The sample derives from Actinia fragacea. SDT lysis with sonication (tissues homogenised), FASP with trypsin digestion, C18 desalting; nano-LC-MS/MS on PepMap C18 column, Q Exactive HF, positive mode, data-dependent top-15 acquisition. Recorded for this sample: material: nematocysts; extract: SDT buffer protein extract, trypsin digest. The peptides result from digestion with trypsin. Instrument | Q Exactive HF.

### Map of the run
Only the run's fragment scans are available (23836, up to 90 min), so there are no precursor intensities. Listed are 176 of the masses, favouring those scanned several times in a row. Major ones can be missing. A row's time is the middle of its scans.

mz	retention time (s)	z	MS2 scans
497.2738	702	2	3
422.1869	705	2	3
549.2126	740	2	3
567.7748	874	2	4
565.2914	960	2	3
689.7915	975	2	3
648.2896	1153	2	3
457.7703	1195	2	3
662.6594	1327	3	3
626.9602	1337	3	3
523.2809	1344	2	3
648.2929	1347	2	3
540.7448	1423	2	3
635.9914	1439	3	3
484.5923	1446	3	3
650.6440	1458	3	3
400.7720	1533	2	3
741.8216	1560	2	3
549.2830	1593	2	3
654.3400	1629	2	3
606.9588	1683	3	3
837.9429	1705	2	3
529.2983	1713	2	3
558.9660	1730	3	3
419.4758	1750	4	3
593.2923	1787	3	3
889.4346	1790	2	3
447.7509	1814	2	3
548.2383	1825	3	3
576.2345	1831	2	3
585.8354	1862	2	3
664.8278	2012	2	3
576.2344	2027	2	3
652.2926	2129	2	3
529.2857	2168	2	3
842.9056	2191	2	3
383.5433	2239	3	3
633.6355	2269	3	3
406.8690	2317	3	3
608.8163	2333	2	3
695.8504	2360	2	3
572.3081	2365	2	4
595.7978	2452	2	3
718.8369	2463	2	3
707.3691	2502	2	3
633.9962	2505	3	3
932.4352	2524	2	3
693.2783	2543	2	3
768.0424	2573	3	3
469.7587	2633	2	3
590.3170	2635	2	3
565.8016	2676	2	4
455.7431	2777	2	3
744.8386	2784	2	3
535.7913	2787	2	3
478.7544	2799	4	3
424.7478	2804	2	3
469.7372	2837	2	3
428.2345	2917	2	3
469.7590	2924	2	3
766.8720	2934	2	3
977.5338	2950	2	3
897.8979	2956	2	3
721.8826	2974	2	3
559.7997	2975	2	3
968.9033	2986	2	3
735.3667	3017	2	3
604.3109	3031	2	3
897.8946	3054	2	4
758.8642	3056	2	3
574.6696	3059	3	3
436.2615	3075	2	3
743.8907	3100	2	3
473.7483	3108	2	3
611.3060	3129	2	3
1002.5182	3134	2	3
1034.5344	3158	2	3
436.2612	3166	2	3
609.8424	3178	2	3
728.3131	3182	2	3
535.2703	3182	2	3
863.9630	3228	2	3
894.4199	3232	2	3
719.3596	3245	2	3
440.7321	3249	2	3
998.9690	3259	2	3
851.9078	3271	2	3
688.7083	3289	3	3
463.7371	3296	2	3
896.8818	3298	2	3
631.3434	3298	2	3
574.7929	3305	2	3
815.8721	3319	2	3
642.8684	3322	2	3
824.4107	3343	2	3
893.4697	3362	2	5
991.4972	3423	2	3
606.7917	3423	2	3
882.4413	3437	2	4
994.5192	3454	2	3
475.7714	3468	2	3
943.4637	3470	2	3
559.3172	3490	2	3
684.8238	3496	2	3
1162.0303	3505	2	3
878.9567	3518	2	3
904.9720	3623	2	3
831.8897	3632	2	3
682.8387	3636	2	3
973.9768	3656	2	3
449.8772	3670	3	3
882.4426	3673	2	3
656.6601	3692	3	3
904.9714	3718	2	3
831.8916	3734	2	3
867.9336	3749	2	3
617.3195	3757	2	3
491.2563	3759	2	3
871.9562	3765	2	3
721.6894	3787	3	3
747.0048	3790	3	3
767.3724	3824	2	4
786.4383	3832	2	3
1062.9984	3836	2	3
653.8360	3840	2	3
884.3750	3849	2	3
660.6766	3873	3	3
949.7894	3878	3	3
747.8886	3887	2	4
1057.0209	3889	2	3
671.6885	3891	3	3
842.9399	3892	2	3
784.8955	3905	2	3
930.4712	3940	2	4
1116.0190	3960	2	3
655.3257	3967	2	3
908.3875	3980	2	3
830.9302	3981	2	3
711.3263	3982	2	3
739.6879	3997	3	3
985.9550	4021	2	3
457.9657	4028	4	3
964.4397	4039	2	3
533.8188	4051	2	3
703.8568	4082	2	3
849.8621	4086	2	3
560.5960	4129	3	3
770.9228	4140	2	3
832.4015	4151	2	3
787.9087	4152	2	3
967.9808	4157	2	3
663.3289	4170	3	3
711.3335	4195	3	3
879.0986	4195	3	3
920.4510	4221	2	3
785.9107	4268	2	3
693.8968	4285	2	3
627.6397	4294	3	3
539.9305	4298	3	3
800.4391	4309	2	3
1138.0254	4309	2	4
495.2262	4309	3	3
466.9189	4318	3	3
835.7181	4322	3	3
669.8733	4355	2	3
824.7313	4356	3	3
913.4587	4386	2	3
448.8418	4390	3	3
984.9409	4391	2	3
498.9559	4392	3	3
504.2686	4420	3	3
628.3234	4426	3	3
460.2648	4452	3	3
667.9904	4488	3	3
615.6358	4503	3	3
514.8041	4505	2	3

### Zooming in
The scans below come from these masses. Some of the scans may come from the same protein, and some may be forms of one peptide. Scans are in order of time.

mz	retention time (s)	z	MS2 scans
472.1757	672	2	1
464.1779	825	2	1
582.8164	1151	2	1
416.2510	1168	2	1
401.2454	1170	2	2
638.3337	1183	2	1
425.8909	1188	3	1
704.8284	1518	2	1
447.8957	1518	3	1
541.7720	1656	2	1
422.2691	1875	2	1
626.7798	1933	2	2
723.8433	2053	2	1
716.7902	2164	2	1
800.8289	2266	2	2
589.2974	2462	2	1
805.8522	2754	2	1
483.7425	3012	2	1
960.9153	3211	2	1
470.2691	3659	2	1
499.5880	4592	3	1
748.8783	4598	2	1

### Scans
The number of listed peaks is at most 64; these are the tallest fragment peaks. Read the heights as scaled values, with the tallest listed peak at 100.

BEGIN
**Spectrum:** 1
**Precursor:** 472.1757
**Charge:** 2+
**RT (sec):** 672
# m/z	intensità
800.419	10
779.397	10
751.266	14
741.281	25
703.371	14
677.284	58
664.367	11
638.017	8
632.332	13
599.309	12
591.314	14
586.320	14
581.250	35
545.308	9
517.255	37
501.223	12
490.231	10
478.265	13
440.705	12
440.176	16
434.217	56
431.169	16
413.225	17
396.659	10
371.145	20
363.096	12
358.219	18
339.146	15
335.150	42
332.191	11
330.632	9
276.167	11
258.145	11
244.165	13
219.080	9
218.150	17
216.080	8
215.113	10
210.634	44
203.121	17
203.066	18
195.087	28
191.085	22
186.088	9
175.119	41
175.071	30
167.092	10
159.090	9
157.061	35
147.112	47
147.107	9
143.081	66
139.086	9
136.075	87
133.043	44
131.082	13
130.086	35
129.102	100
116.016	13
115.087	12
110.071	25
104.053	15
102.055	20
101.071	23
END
Leading candidate: SDC[Carbamidomethyl]M[Oxidation]VC[Carbamidomethyl]R
Assignment confidence: 99%
Protein: Uncharacterized protein LOC116287301 (LOC116287301, A0A6P8H2K3, Actinia tenebrosa)
Peak identities:
- 104.053: immonium M
- 133.043: immonium C(cam)
- 175.071: a2
- 175.119: y1
- 203.066: b2
- 335.150: y2
- 339.146: y5-CH4SO^2
- 363.096: b3
- 371.145: y5^2
- 434.217: y3
- 440.176: prec-CH4SO^2
- 517.255: y4-CH4SO
- 581.250: y4
- 677.284: y5-CH4SO
- 741.281: y5

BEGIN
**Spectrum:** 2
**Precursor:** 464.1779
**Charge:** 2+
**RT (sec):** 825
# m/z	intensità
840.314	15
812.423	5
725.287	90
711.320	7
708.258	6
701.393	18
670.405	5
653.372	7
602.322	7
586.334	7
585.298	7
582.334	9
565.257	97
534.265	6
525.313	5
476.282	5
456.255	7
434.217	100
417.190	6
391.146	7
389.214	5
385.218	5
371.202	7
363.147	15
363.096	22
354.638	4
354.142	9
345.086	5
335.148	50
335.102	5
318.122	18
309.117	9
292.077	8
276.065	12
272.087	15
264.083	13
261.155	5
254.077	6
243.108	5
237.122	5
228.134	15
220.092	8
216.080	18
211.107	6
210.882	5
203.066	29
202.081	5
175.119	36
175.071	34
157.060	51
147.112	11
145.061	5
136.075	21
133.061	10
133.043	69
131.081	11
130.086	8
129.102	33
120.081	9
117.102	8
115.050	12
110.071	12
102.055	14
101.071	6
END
Against scan 1, the neutral mass is about 16.00 Da lighter. Shared peaks include that scan's b2, b3, y1, y2 and y3. Moved by the same mass, divided by the ion's charge: that scan's y4 to 565.257, y5 to 725.287, y5^2 to 363.147.
Leading candidate: SDC[Carbamidomethyl]MVC[Carbamidomethyl]R
Assignment confidence: 99%
Protein: Uncharacterized protein LOC116287301 (LOC116287301, A0A6P8H2K3, Actinia tenebrosa)
Peak identities:
- 133.043: immonium C(cam)
- 175.071: a2
- 175.119: y1
- 203.066: b2
- 264.083: int. C[Carbamidomethyl]M-CO
- 276.065: int. DC[Carbamidomethyl]
- 292.077: int. C[Carbamidomethyl]M
- 318.122: y2-NH3
- 335.102: a3
- 335.148: y2
- 345.086: b3-H2O
- 354.638: y5-NH3^2
- 363.096: b3
- 363.147: y5^2
- 391.146: int. C[Carbamidomethyl]MV
- 417.190: y3-NH3
- 434.217: y3
- 565.257: y4
- 708.258: y5-NH3
- 725.287: y5
- 840.314: y6

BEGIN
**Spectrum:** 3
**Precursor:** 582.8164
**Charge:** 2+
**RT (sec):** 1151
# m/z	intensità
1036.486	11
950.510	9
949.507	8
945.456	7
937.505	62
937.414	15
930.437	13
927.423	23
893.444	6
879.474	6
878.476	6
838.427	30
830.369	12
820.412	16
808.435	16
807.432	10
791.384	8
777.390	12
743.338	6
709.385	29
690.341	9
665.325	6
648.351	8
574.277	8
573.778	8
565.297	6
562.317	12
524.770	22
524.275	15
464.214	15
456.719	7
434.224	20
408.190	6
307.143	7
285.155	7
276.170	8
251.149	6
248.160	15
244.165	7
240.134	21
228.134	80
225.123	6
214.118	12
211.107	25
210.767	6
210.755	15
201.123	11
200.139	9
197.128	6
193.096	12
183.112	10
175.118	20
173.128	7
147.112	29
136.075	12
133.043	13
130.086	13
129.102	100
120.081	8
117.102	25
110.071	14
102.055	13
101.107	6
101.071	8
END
Leading candidate: VQVEFKGETK
Assignment confidence: 99%
Protein: a variant or close relative of Heat shock cognate 71 kDa protein (LOC116288647, A0A6P8HFH9, Actinia tenebrosa)
Peak identities:
- 101.071: immonium Q
- 101.107: immonium K
- 102.055: immonium E
- 120.081: immonium F
- 129.102: y1-H2O
- 130.086: y1-NH3
- 147.112: y1
- 200.139: a2
- 211.107: b2-NH3
- 228.134: b2
- 248.160: y2
- 434.224: y4
- 524.275: y9-H2O^2
- 524.770: y9-NH3^2
- 562.317: y5
- 709.385: y6
- 820.412: y7-H2O
- 838.427: y7
- 937.505: y8

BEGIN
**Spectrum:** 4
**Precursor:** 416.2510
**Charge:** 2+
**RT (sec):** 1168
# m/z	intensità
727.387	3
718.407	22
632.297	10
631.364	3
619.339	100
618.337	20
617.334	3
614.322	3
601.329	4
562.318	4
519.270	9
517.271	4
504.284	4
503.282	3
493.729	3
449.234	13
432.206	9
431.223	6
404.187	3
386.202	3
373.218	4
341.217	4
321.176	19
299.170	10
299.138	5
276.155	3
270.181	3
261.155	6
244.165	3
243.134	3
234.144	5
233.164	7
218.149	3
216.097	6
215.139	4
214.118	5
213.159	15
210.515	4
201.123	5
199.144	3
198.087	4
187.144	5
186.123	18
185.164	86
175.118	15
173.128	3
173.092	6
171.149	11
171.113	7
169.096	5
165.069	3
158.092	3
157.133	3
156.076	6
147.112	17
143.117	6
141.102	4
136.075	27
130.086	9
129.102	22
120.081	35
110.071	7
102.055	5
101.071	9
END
Leading candidate: LVGIQSSK
Assignment confidence: 99%
Protein: Alpha-galactosidase (LOC116299921, A0A6P8I8V6, Actinia tenebrosa)
Peak identities:
- 101.071: immonium Q
- 129.102: y1-H2O
- 130.086: y1-NH3
- 143.117: int. GI-CO
- 147.112: y1
- 171.113: int. GI
- 185.164: a2
- 198.087: int. QS-H2O
- 213.159: b2
- 216.097: int. QS
- 234.144: y2
- 270.181: b3
- 299.170: int. GIQ
- 321.176: y3
- 386.202: int. GIQS
- 431.223: y4-H2O
- 432.206: y4-NH3
- 449.234: y4
- 562.318: y5
- 601.329: y6-H2O
- 619.339: y6
- 718.407: y7

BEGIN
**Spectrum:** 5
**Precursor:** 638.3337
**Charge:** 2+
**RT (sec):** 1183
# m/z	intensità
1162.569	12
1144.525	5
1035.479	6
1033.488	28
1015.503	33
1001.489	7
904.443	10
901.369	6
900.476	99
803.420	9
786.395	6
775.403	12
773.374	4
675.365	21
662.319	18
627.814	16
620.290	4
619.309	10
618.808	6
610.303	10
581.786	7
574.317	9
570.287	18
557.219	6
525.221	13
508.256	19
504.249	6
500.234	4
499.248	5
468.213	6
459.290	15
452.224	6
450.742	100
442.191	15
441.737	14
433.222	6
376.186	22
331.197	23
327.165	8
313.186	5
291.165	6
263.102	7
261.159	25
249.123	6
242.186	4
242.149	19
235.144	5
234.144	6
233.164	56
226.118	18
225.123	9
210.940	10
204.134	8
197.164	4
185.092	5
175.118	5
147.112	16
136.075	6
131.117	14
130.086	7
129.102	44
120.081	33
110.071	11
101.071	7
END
Leading candidate: IFDPQTDKPSK
Assignment confidence: 99%
Protein: Actin-related protein 2/3 complex subunit 3 (LOC116307479, A0A6P8J1X6, Actinia tenebrosa)
Peak identities:
- 101.071: immonium Q
- 120.081: immonium F
- 129.102: y1-H2O
- 130.086: y1-NH3
- 147.112: y1
- 185.092: int. PS
- 226.118: int. PQ
- 233.164: a2
- 234.144: y2
- 261.159: b2
- 263.102: int. FD
- 313.186: y3-H2O
- 327.165: int. PQT
- 331.197: y3
- 376.186: b3
- 441.737: y8-H2O^2
- 442.191: int. DPQT
- 450.742: y8^2
- 459.290: y4
- 499.248: y9-H2O^2
- 508.256: y9^2
- 570.287: int. PQTDK
- 574.317: y5
- 581.786: y10^2
- 675.365: y6
- 786.395: y7-NH3
- 803.420: y7
- 900.476: y8
- 1015.503: y9
- 1162.569: y10

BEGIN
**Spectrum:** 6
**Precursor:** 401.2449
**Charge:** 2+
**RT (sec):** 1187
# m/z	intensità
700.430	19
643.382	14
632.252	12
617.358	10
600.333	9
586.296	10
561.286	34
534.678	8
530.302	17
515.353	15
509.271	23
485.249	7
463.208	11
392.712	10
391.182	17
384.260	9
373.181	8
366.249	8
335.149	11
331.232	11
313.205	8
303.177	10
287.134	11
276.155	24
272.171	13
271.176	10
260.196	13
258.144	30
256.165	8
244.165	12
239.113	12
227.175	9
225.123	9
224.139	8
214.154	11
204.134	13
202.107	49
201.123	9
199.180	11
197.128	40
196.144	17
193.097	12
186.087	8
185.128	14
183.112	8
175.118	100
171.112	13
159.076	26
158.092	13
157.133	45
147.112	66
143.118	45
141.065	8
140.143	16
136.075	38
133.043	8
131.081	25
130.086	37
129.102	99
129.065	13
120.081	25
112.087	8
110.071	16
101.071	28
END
Leading candidate: unknown

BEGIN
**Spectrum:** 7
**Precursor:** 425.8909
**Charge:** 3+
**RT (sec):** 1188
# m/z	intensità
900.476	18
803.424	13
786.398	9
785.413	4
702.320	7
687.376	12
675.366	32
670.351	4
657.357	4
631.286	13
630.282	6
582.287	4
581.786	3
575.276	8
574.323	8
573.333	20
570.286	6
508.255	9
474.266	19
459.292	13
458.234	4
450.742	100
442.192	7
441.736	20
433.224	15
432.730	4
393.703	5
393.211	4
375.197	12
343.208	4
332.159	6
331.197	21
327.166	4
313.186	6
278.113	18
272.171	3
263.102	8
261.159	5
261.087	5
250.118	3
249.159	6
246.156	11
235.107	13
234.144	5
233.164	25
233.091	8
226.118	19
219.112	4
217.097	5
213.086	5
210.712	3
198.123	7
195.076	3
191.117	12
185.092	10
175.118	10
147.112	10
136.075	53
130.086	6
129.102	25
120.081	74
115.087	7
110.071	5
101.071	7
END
The same neutral mass as scan 5, in a different charge state and at about the same time. Shared peaks include scan 5's y4, y5, y6, y7, y8, y8^2, y9^2 and y10^2.
Leading candidate: IFDPQTDKPSK
Assignment confidence: 99%
Protein: Actin-related protein 2/3 complex subunit 3 (LOC116307479, A0A6P8J1X6, Actinia tenebrosa)
Peak identities:
- 101.071: immonium Q
- 120.081: immonium F
- 129.102: y1-H2O
- 130.086: y1-NH3
- 147.112: y1
- 185.092: int. PS
- 198.123: int. PQ-CO
- 213.086: int. DP
- 226.118: int. PQ
- 233.164: a2
- 234.144: y2
- 235.107: int. FD-CO
- 261.159: b2
- 263.102: int. FD
- 313.186: y3-H2O
- 327.166: int. PQT
- 331.197: y3
- 393.211: y7-H2O^2
- 393.703: y7-NH3^2
- 441.736: y8-H2O^2
- 442.192: int. DPQT
- 450.742: y8^2
- 459.292: y4
- 508.255: y9^2
- 570.286: int. PQTDK
- 574.323: y5
- 581.786: y10^2
- 582.287: y10^2 M+1
- 657.357: y6-H2O
- 675.366: y6
- 785.413: y7-H2O
- 786.398: y7-NH3
- 803.424: y7
- 900.476: y8

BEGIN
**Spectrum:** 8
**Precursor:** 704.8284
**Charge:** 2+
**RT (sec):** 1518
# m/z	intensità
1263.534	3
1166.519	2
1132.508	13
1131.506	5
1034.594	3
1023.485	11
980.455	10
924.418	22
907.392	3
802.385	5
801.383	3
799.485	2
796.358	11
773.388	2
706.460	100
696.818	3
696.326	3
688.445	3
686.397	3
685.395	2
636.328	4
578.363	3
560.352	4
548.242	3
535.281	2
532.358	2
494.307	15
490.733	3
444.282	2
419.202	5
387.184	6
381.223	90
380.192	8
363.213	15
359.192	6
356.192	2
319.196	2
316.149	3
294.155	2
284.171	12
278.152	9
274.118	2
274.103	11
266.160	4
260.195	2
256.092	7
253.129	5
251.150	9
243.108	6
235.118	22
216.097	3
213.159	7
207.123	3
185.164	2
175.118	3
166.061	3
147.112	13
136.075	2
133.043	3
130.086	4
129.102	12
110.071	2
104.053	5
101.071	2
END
Leading candidate: RFDEPGVQSDMK
Assignment confidence: 90%
Protein: a variant or close relative of Heat shock cognate 71 kDa protein (LOC116288647, A0A6P8HFH9, Actinia tenebrosa)
Peak identities:
- 101.071: immonium Q
- 104.053: immonium M
- 129.102: y1-H2O
- 130.086: y1-NH3
- 147.112: y1
- 278.152: y2
- 419.202: b3
- 548.242: b4
- 773.388: a7
- 801.383: b7
- 1131.506: b10

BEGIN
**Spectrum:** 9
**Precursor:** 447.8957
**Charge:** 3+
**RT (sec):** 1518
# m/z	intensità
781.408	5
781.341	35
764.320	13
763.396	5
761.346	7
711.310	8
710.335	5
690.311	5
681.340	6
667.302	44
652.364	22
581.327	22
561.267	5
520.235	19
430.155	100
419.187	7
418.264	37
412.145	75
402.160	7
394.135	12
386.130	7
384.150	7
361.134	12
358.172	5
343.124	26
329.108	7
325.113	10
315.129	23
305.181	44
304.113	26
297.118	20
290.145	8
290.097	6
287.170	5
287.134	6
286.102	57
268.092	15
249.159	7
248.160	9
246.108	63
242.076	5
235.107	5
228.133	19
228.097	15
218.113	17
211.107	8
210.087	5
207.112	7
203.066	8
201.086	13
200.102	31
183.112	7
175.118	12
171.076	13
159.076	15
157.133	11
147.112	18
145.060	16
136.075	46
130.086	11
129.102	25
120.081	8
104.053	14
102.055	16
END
Leading candidate: MKETAEAYLGTK
Assignment confidence: 99%
Protein: Heat shock cognate 71 kDa protein (LOC116288647, A0A6P8HFH9, Actinia tenebrosa)
Peak identities:
- 102.055: immonium E
- 104.053: immonium M
- 129.102: y1-H2O
- 130.086: y1-NH3
- 136.075: immonium Y
- 147.112: y1
- 248.160: y2
- 287.170: y3-H2O
- 305.181: y3
- 418.264: y4
- 561.267: b5
- 581.327: y5
- 652.364: y6
- 690.311: b6
- 761.346: b7
- 763.396: y7-H2O
- 781.408: y7

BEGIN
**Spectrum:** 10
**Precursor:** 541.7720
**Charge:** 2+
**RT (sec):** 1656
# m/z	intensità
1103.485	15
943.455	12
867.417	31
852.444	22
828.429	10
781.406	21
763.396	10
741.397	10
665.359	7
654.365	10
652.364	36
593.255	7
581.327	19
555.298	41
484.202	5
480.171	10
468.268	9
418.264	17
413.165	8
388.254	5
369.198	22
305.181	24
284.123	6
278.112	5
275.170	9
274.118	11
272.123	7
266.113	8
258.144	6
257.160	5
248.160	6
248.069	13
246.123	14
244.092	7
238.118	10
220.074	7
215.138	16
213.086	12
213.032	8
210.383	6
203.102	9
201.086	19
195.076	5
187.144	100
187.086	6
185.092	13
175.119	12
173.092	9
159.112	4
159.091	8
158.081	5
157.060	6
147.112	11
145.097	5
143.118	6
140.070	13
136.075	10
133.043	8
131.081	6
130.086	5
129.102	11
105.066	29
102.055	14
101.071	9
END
Against scan 9, this peptide measures about 259.14 Da lighter. Shared peaks include scan 9's y1, y2, y3, y4, y5, y6 and y7.
Leading candidate: ETAEAYLGTK
Assignment confidence: 99%
Protein: Heat shock cognate 71 kDa protein (LOC116288647, A0A6P8HFH9, Actinia tenebrosa)
Peak identities:
- 102.055: a1
- 129.102: y1-H2O
- 130.086: y1-NH3
- 136.075: immonium Y
- 147.112: y1
- 203.102: a2
- 213.086: b2-H2O
- 248.160: y2
- 272.123: int. AEA
- 284.123: b3-H2O
- 305.181: y3
- 413.165: b4-H2O
- 418.264: y4
- 484.202: b5-H2O
- 581.327: y5
- 652.364: y6
- 763.396: y7-H2O
- 781.406: y7
- 852.444: y8

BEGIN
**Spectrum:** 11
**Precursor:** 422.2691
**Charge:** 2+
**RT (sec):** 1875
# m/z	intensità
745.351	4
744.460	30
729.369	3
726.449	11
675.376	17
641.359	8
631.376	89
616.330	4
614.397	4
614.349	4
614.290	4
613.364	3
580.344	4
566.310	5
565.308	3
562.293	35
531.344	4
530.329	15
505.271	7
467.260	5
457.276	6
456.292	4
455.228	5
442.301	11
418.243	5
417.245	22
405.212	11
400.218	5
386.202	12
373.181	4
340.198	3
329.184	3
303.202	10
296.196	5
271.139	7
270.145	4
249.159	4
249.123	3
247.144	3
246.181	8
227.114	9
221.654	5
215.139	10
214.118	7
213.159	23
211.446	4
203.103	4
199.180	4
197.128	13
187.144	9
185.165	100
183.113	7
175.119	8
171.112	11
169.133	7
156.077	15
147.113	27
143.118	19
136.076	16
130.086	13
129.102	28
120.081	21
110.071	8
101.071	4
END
Leading candidate: VNVAVTIK
Assignment confidence: 75%
Protein: Mucin-1-like (LOC116298434, A0A6P8I5X2, Actinia tenebrosa), if the peptide is right
Peak identities:
- 129.102: y1-H2O
- 130.086: y1-NH3
- 147.113: y1
- 214.118: b2
- 221.654: y4-H2O^2
- 442.301: y4-H2O
- 531.344: y5
- 726.449: y7-H2O
- 744.460: y7

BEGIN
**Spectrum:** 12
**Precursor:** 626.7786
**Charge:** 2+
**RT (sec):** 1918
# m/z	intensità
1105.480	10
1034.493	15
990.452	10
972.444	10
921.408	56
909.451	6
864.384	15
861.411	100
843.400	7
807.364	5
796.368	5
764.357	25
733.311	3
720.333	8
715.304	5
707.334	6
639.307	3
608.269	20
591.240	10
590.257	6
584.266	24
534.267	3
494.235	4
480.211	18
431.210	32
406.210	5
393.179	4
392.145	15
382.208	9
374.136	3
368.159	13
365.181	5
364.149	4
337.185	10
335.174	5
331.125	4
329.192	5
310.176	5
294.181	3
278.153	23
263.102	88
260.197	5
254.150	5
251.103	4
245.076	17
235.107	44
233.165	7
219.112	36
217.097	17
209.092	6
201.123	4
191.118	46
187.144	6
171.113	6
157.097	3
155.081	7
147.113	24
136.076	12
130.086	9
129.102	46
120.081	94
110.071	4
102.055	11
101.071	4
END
Relative to scan 8, this peptide measures about 156.10 Da lighter. Recurring here: scan 8's y1 and y2. Moved by the same mass: that scan's b3 to 263.102 (b2 here), b4 to 392.145 (b3 here).
Leading candidate: FDEPGVQSDMK
Assignment confidence: 99%
Protein: a variant or close relative of Heat shock cognate 71 kDa protein (LOC116288647, A0A6P8HFH9, Actinia tenebrosa)
Peak identities:
- 101.071: immonium Q
- 102.055: immonium E
- 120.081: immonium F
- 129.102: y1-H2O
- 130.086: y1-NH3
- 147.113: y1
- 155.081: int. PG
- 157.097: int. GV
- 235.107: a2
- 245.076: int. DE
- 254.150: int. PGV
- 263.102: b2
- 278.153: y2
- 331.125: int. QSD
- 364.149: a3
- 374.136: b3-H2O
- 382.208: int. PGVQ
- 392.145: b3
- 393.179: y3
- 431.210: y8^2
- 480.211: y4
- 584.266: int. PGVQSD
- 590.257: y5-H2O
- 591.240: y5-NH3
- 608.269: y5
- 707.334: y6
- 764.357: y7
- 843.400: y8-H2O
- 861.411: y8
- 972.444: y9-H2O
- 990.452: y9
- 1105.480: y10

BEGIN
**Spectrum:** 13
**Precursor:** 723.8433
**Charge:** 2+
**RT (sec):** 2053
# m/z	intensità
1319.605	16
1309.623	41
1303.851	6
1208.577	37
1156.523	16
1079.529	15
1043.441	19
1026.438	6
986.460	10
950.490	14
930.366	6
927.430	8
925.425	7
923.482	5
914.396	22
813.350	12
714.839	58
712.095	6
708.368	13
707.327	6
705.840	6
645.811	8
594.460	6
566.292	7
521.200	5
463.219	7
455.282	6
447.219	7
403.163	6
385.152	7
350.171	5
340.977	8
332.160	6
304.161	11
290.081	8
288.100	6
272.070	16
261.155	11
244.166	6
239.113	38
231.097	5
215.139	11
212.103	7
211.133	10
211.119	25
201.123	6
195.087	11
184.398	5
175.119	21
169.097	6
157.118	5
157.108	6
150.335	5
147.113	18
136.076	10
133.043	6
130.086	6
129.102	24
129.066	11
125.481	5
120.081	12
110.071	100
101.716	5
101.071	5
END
Leading candidate: HTEEELYGIAER
Assignment confidence: 90%
Protein: Failed axon connections homolog (LOC116300836, A0A6P8IG45, Actinia tenebrosa)
Peak identities:
- 110.071: immonium H
- 136.076: immonium Y
- 157.108: y1-H2O
- 175.119: y1
- 211.119: a2
- 231.097: int. TE
- 239.113: b2
- 304.161: y2
- 463.219: int. ELYG
- 708.368: y6
- 714.839: prec-H2O^2
- 950.490: y8
- 1079.529: y9
- 1208.577: y10
- 1309.623: y11

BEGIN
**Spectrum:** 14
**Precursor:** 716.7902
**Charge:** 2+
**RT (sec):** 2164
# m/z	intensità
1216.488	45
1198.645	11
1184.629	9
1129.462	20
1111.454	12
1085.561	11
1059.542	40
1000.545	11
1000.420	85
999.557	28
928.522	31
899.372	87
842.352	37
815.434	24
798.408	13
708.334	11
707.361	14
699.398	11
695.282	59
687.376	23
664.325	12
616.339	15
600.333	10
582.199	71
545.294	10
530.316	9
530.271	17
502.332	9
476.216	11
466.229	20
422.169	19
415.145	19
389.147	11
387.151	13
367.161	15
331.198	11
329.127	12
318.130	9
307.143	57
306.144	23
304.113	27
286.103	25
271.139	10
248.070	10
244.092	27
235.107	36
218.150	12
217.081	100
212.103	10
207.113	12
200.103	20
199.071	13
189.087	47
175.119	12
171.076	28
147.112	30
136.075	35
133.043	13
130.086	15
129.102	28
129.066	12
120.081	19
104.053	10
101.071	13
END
Leading candidate: TDSETGFLC[Carbamidomethyl]DC[Carbamidomethyl]K
Assignment confidence: 99%
Protein: Fibropellin-1-like isoform X1 (LOC116306791, A0A6P8IZ07, Actinia tenebrosa)
Peak identities:
- 120.081: immonium F
- 129.102: y1-H2O
- 130.086: y1-NH3
- 133.043: immonium C(cam)
- 147.112: y1
- 189.087: a2
- 199.071: b2-H2O
- 217.081: b2
- 286.103: b3-H2O
- 304.113: b3
- 306.144: int. TGF
- 307.143: y2
- 318.130: int. SET
- 389.147: int. LC[Carbamidomethyl]D
- 415.145: b4-H2O
- 422.169: y3
- 582.199: y4
- 695.282: y5
- 842.352: y6
- 899.372: y7
- 1000.420: y8
- 1111.454: y9-H2O
- 1129.462: y9
- 1216.488: y10

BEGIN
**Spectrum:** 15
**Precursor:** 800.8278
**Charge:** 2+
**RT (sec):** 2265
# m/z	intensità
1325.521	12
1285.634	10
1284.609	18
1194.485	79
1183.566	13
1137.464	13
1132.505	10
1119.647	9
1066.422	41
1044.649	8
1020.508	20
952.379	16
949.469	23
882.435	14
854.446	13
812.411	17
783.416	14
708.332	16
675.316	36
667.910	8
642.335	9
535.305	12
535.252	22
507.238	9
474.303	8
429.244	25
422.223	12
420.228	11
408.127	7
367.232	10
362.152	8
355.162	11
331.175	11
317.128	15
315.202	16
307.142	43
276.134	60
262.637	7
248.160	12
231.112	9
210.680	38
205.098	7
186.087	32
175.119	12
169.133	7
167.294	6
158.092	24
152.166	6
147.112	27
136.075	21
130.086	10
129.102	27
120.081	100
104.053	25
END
Leading candidate: AGFMGANC[Carbamidomethyl]EQDIC[Carbamidomethyl]K
Assignment confidence: 99%
Protein: Fibropellin-1-like isoform X1 (LOC116306791, A0A6P8IZ07, Actinia tenebrosa)
Peak identities:
- 104.053: immonium M
- 120.081: immonium F
- 129.102: y1-H2O
- 130.086: y1-NH3
- 147.112: y1
- 158.092: int. AN-CO
- 186.087: int. AN
- 205.098: int. GF
- 276.134: b3
- 307.142: y2
- 420.228: y3
- 535.252: y4
- 952.379: y7
- 1137.464: y9
- 1194.485: y10
- 1325.521: y11

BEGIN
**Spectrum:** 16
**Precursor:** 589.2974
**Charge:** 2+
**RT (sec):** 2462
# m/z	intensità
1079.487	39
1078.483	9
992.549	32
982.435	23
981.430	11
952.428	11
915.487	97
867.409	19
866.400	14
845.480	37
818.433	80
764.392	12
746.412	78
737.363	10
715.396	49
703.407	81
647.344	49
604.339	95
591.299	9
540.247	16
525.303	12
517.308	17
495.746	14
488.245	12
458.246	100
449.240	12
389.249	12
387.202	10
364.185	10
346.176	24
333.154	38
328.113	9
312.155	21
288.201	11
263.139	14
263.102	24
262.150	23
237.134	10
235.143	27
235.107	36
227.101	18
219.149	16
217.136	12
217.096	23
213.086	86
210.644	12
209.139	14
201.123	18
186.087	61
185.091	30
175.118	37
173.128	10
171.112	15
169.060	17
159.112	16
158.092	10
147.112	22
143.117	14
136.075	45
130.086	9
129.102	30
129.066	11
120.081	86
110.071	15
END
Leading candidate: FDPDVSQTLR
Assignment confidence: 99%
Protein: RNA-binding protein with multiple splicing 2-like isoform X1 (LOC116302903, A0A6P8IMD5, Actinia tenebrosa)
Peak identities:
- 120.081: immonium F
- 158.092: y1-NH3
- 175.118: y1
- 235.107: a2
- 263.102: b2
- 288.201: y2
- 312.155: int. PDV
- 328.113: int. DPD
- 389.249: y3
- 449.240: y8-H2O^2
- 458.246: y8^2
- 517.308: y4
- 604.339: y5
- 703.407: y6
- 818.433: y7
- 915.487: y8

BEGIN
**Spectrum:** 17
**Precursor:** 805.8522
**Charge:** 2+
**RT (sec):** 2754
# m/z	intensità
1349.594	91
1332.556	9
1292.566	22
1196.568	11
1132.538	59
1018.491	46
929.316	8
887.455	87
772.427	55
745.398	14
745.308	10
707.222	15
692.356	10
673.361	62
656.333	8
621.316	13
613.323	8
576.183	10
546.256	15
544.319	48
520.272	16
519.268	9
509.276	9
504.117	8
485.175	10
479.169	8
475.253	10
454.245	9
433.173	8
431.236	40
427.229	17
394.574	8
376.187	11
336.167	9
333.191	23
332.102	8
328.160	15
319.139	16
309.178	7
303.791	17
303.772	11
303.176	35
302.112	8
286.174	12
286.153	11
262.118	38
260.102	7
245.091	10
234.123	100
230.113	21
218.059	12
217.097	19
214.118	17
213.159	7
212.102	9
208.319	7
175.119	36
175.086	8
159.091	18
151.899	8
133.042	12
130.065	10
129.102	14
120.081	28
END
Leading candidate: NFGC[Carbamidomethyl]NMDVELQQR
Assignment confidence: 90%
Protein: AP-1 complex subunit gamma (LOC116289305, A0A6P8HHK9, Actinia tenebrosa)
Peak identities:
- 120.081: immonium F
- 133.042: immonium C(cam)
- 175.119: y1
- 218.059: int. GC[Carbamidomethyl]
- 234.123: a2
- 245.091: b2-NH3
- 262.118: b2
- 286.153: y2-NH3
- 302.112: b3-NH3
- 303.176: y2
- 319.139: b3
- 332.102: int. GC[Carbamidomethyl]N
- 431.236: y3
- 479.169: b4
- 544.319: y4
- 576.183: b5-NH3
- 656.333: y5-NH3
- 673.361: y5
- 707.222: b6-NH3
- 772.427: y6
- 887.455: y7
- 1018.491: y8
- 1132.538: y9
- 1292.566: y10
- 1332.556: y11-NH3
- 1349.594: y11

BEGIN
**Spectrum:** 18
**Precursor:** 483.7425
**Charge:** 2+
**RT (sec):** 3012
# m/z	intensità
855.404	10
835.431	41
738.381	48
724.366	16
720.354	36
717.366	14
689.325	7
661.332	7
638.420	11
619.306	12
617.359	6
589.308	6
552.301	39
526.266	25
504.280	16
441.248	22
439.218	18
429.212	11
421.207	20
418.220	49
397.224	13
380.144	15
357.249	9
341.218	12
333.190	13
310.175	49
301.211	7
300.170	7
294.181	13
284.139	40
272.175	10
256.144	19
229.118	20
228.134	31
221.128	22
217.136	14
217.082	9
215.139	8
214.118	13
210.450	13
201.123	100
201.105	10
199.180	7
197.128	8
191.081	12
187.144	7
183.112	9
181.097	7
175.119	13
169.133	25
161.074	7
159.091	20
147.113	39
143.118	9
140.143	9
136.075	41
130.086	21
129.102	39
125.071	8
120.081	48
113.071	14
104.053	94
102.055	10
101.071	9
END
Leading candidate: MPWIEYK
Assignment confidence: 99%
Protein: Failed axon connections homolog (LOC116300836, A0A6P8IG45, Actinia tenebrosa)
Peak identities:
- 102.055: immonium E
- 104.053: immonium M
- 129.102: y1-H2O
- 130.086: y1-NH3
- 136.075: immonium Y
- 147.113: y1
- 159.091: immonium W
- 201.105: a2
- 310.175: y2
- 397.224: int. PWI
- 418.220: y6^2
- 421.207: y3-H2O
- 429.212: int. WIE
- 439.218: y3
- 526.266: int. PWIE
- 552.301: y4
- 689.325: int. PWIEY
- 738.381: y5
- 835.431: y6

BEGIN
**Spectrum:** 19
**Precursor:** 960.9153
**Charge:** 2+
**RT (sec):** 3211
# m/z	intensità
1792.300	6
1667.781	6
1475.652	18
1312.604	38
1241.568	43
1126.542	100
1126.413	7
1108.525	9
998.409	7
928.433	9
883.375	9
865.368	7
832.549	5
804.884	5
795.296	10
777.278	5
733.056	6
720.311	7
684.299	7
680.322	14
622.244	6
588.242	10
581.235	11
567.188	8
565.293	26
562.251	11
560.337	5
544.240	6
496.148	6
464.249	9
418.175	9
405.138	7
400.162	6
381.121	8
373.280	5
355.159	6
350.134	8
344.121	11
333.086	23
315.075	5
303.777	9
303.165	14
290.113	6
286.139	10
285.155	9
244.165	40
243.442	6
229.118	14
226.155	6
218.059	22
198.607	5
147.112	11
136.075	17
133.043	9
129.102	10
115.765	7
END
Leading candidate: LDGC[Carbamidomethyl]YADPTTFDTGYPK
Assignment confidence: 90%
Protein: Alpha-galactosidase (LOC116299921, A0A6P8I8V6, Actinia tenebrosa)
Peak identities:
- 129.102: y1-H2O
- 133.043: immonium C(cam)
- 136.075: immonium Y
- 147.112: y1
- 218.059: int. GC[Carbamidomethyl]
- 226.155: y2-H2O
- 229.118: b2
- 244.165: y2
- 286.139: b3
- 333.086: int. DGC[Carbamidomethyl]
- 350.134: int. YAD
- 381.121: int. GC[Carbamidomethyl]Y
- 464.249: y4
- 496.148: int. DGC[Carbamidomethyl]Y
- 562.251: int. PTTFD
- 565.293: y5
- 680.322: y6
- 777.278: b7-H2O
- 795.296: b7
- 928.433: y8
- 1108.525: y10-H2O
- 1126.542: y10
- 1241.568: y11
- 1312.604: y12
- 1475.652: y13

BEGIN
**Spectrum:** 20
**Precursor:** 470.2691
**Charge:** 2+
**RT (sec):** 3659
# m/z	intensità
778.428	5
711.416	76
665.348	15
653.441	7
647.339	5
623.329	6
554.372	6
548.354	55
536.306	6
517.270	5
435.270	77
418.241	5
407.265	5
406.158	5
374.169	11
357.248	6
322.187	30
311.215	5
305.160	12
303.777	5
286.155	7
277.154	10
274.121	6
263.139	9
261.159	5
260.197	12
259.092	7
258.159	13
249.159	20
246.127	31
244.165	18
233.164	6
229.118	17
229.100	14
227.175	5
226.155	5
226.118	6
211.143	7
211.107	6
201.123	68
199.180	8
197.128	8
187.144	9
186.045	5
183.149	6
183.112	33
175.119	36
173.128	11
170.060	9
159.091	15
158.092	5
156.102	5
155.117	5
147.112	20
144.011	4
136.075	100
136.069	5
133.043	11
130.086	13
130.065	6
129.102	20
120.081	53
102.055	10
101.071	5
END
Leading candidate: EVYLLFR
Assignment confidence: 98%
Protein: RNA-binding protein with multiple splicing 2-like isoform X1 (LOC116302903, A0A6P8IMD5, Actinia tenebrosa)
Peak identities:
- 102.055: a1
- 120.081: immonium F
- 136.075: immonium Y
- 158.092: y1-NH3
- 175.119: y1
- 199.180: int. LL-CO
- 201.123: a2
- 211.107: b2-H2O
- 227.175: int. LL
- 229.118: b2
- 233.164: int. LF-CO
- 249.159: int. YL-CO
- 261.159: int. LF
- 263.139: int. VY
- 277.154: int. YL
- 305.160: y2-NH3
- 322.187: y2
- 374.169: b3-H2O
- 418.241: y3-NH3
- 435.270: y3
- 548.354: y4
- 711.416: y5

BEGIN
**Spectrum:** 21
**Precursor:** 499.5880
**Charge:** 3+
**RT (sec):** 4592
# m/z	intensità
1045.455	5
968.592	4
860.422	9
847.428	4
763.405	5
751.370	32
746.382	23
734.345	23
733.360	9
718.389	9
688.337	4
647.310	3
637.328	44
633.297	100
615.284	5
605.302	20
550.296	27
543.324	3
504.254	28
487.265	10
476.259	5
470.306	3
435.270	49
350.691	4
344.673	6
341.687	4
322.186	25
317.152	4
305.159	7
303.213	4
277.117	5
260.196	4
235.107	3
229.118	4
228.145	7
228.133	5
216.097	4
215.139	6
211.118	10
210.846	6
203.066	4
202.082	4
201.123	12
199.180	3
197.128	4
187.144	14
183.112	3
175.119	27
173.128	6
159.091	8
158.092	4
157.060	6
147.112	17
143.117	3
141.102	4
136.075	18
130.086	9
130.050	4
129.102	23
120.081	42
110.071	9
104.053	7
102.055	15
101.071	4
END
Leading candidate: ARFEELNSDLFR
Assignment confidence: 99%
Protein: Heat shock cognate 71 kDa protein (LOC116288647, A0A6P8HFH9, Actinia tenebrosa)
Peak identities:
- 102.055: immonium E
- 120.081: immonium F
- 158.092: y1-NH3
- 175.119: y1
- 201.123: int. DL-CO
- 202.082: int. NS
- 203.066: int. SD
- 211.118: b2-NH3
- 228.133: int. LN
- 228.145: b2
- 229.118: int. DL
- 277.117: int. FE
- 305.159: y2-NH3
- 317.152: b5^2
- 322.186: y2
- 435.270: y3
- 476.259: a4
- 504.254: b4
- 550.296: y4
- 605.302: a5
- 615.284: b5-H2O
- 633.297: b5
- 637.328: y5
- 718.389: a6
- 733.360: y6-H2O
- 734.345: y6-NH3
- 746.382: b6
- 751.370: y6
- 847.428: y7-NH3
- 860.422: b7
- 1045.455: b9-NH3

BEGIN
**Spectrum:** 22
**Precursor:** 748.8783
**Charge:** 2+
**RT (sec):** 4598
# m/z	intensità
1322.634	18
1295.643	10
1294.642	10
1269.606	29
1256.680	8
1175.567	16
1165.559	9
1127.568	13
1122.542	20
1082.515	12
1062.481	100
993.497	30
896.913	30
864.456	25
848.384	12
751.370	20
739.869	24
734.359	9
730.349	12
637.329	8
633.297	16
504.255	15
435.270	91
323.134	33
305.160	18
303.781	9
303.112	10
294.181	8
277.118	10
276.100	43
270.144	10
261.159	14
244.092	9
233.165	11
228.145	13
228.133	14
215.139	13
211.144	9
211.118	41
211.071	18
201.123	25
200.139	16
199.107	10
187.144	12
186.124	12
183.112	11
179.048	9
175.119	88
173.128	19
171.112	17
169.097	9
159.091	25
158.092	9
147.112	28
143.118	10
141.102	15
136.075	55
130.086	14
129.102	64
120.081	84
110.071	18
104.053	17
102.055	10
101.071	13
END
Same neutral mass as scan 21, at another charge and at about the same time. The peaks in common include scan 21's b2, b4, b5, y1, y3, y5 and y6.
Leading candidate: ARFEELNSDLFR
Assignment confidence: 99%
Protein: Heat shock cognate 71 kDa protein (LOC116288647, A0A6P8HFH9, Actinia tenebrosa)
Peak identities:
- 102.055: immonium E
- 120.081: immonium F
- 158.092: y1-NH3
- 175.119: y1
- 200.139: int. LN-CO
- 211.118: b2-NH3
- 228.133: int. LN
- 228.145: b2
- 233.165: int. LF-CO
- 261.159: int. LF
- 277.118: int. FE
- 305.160: y2-NH3
- 435.270: y3
- 504.255: b4
- 633.297: b5
- 637.329: y5
- 739.869: prec-H2O^2
- 751.370: y6
- 864.456: y7
- 993.497: y8
- 1062.481: b9
- 1122.542: y9
- 1175.567: b10
- 1269.606: y10
- 1294.642: a11
- 1295.643: a11 M+1
- 1322.634: b11

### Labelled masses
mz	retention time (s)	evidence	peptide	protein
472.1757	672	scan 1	SDC[Carbamidomethyl]M[Oxidation]VC[Carbamidomethyl]R	Uncharacterized protein LOC116287301 (A0A6P8H2K3)
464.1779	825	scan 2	SDC[Carbamidomethyl]MVC[Carbamidomethyl]R	Uncharacterized protein LOC116287301 (A0A6P8H2K3)
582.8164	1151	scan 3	VQVEFKGETK	a variant or close relative of Heat shock cognate 71 kDa protein (A0A6P8HFH9)
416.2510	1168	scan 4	LVGIQSSK	Alpha-galactosidase (A0A6P8I8V6)
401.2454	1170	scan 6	no label	-
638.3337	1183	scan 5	IFDPQTDKPSK	Actin-related protein 2/3 complex subunit 3 (A0A6P8J1X6)
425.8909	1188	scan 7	IFDPQTDKPSK	Actin-related protein 2/3 complex subunit 3 (A0A6P8J1X6)
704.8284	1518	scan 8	RFDEPGVQSDMK	a variant or close relative of Heat shock cognate 71 kDa protein (A0A6P8HFH9)
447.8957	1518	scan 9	MKETAEAYLGTK	Heat shock cognate 71 kDa protein (A0A6P8HFH9)
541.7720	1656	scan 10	ETAEAYLGTK	Heat shock cognate 71 kDa protein (A0A6P8HFH9)
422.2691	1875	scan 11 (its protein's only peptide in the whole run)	VNVAVTIK (uncertain)	Mucin-1-like (A0A6P8I5X2), if the peptide is right (rests on one peptide)
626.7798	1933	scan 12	FDEPGVQSDMK	a variant or close relative of Heat shock cognate 71 kDa protein (A0A6P8HFH9)
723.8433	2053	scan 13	HTEEELYGIAER	Failed axon connections homolog (A0A6P8IG45)
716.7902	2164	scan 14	TDSETGFLC[Carbamidomethyl]DC[Carbamidomethyl]K	Fibropellin-1-like isoform X1 (A0A6P8IZ07)
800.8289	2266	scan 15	AGFMGANC[Carbamidomethyl]EQDIC[Carbamidomethyl]K	Fibropellin-1-like isoform X1 (A0A6P8IZ07)
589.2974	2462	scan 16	FDPDVSQTLR	RNA-binding protein with multiple splicing 2-like isoform X1 (A0A6P8IMD5)
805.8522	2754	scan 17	NFGC[Carbamidomethyl]NMDVELQQR	AP-1 complex subunit gamma (A0A6P8HHK9)
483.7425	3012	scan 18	MPWIEYK	Failed axon connections homolog (A0A6P8IG45)
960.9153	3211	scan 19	LDGC[Carbamidomethyl]YADPTTFDTGYPK	Alpha-galactosidase (A0A6P8I8V6)
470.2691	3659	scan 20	EVYLLFR	RNA-binding protein with multiple splicing 2-like isoform X1 (A0A6P8IMD5)
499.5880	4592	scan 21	ARFEELNSDLFR	Heat shock cognate 71 kDa protein (A0A6P8HFH9)
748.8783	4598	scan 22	ARFEELNSDLFR	Heat shock cognate 71 kDa protein (A0A6P8HFH9)

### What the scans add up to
- Scans 3, 8, 9, 10, 12, 21 and 22: 6 peptides of Heat shock cognate 71 kDa protein (LOC116288647, A0A6P8HFH9, Actinia tenebrosa) or of its close relatives.
- Scans 4 and 19: 2 peptides of Alpha-galactosidase (LOC116299921, A0A6P8I8V6, Actinia tenebrosa). These scans cover residues 164-180 and 365-372 of its 409 residues.
- Scans 13 and 18: 2 peptides of Failed axon connections homolog (LOC116300836, A0A6P8IG45, Actinia tenebrosa). These scans cover residues 51-57 and 155-166 of its 246 residues.
- Scans 14 and 15: 2 peptides of Fibropellin-1-like isoform X1 (LOC116306791, A0A6P8IZ07, Actinia tenebrosa). These scans cover residues 234-245 and 408-421 of its 1157 residues.
- Scans 16 and 20: 2 peptides of RNA-binding protein with multiple splicing 2-like isoform X1 (LOC116302903, A0A6P8IMD5, Actinia tenebrosa). These scans cover residues 37-43 and 88-97 of its 332 residues.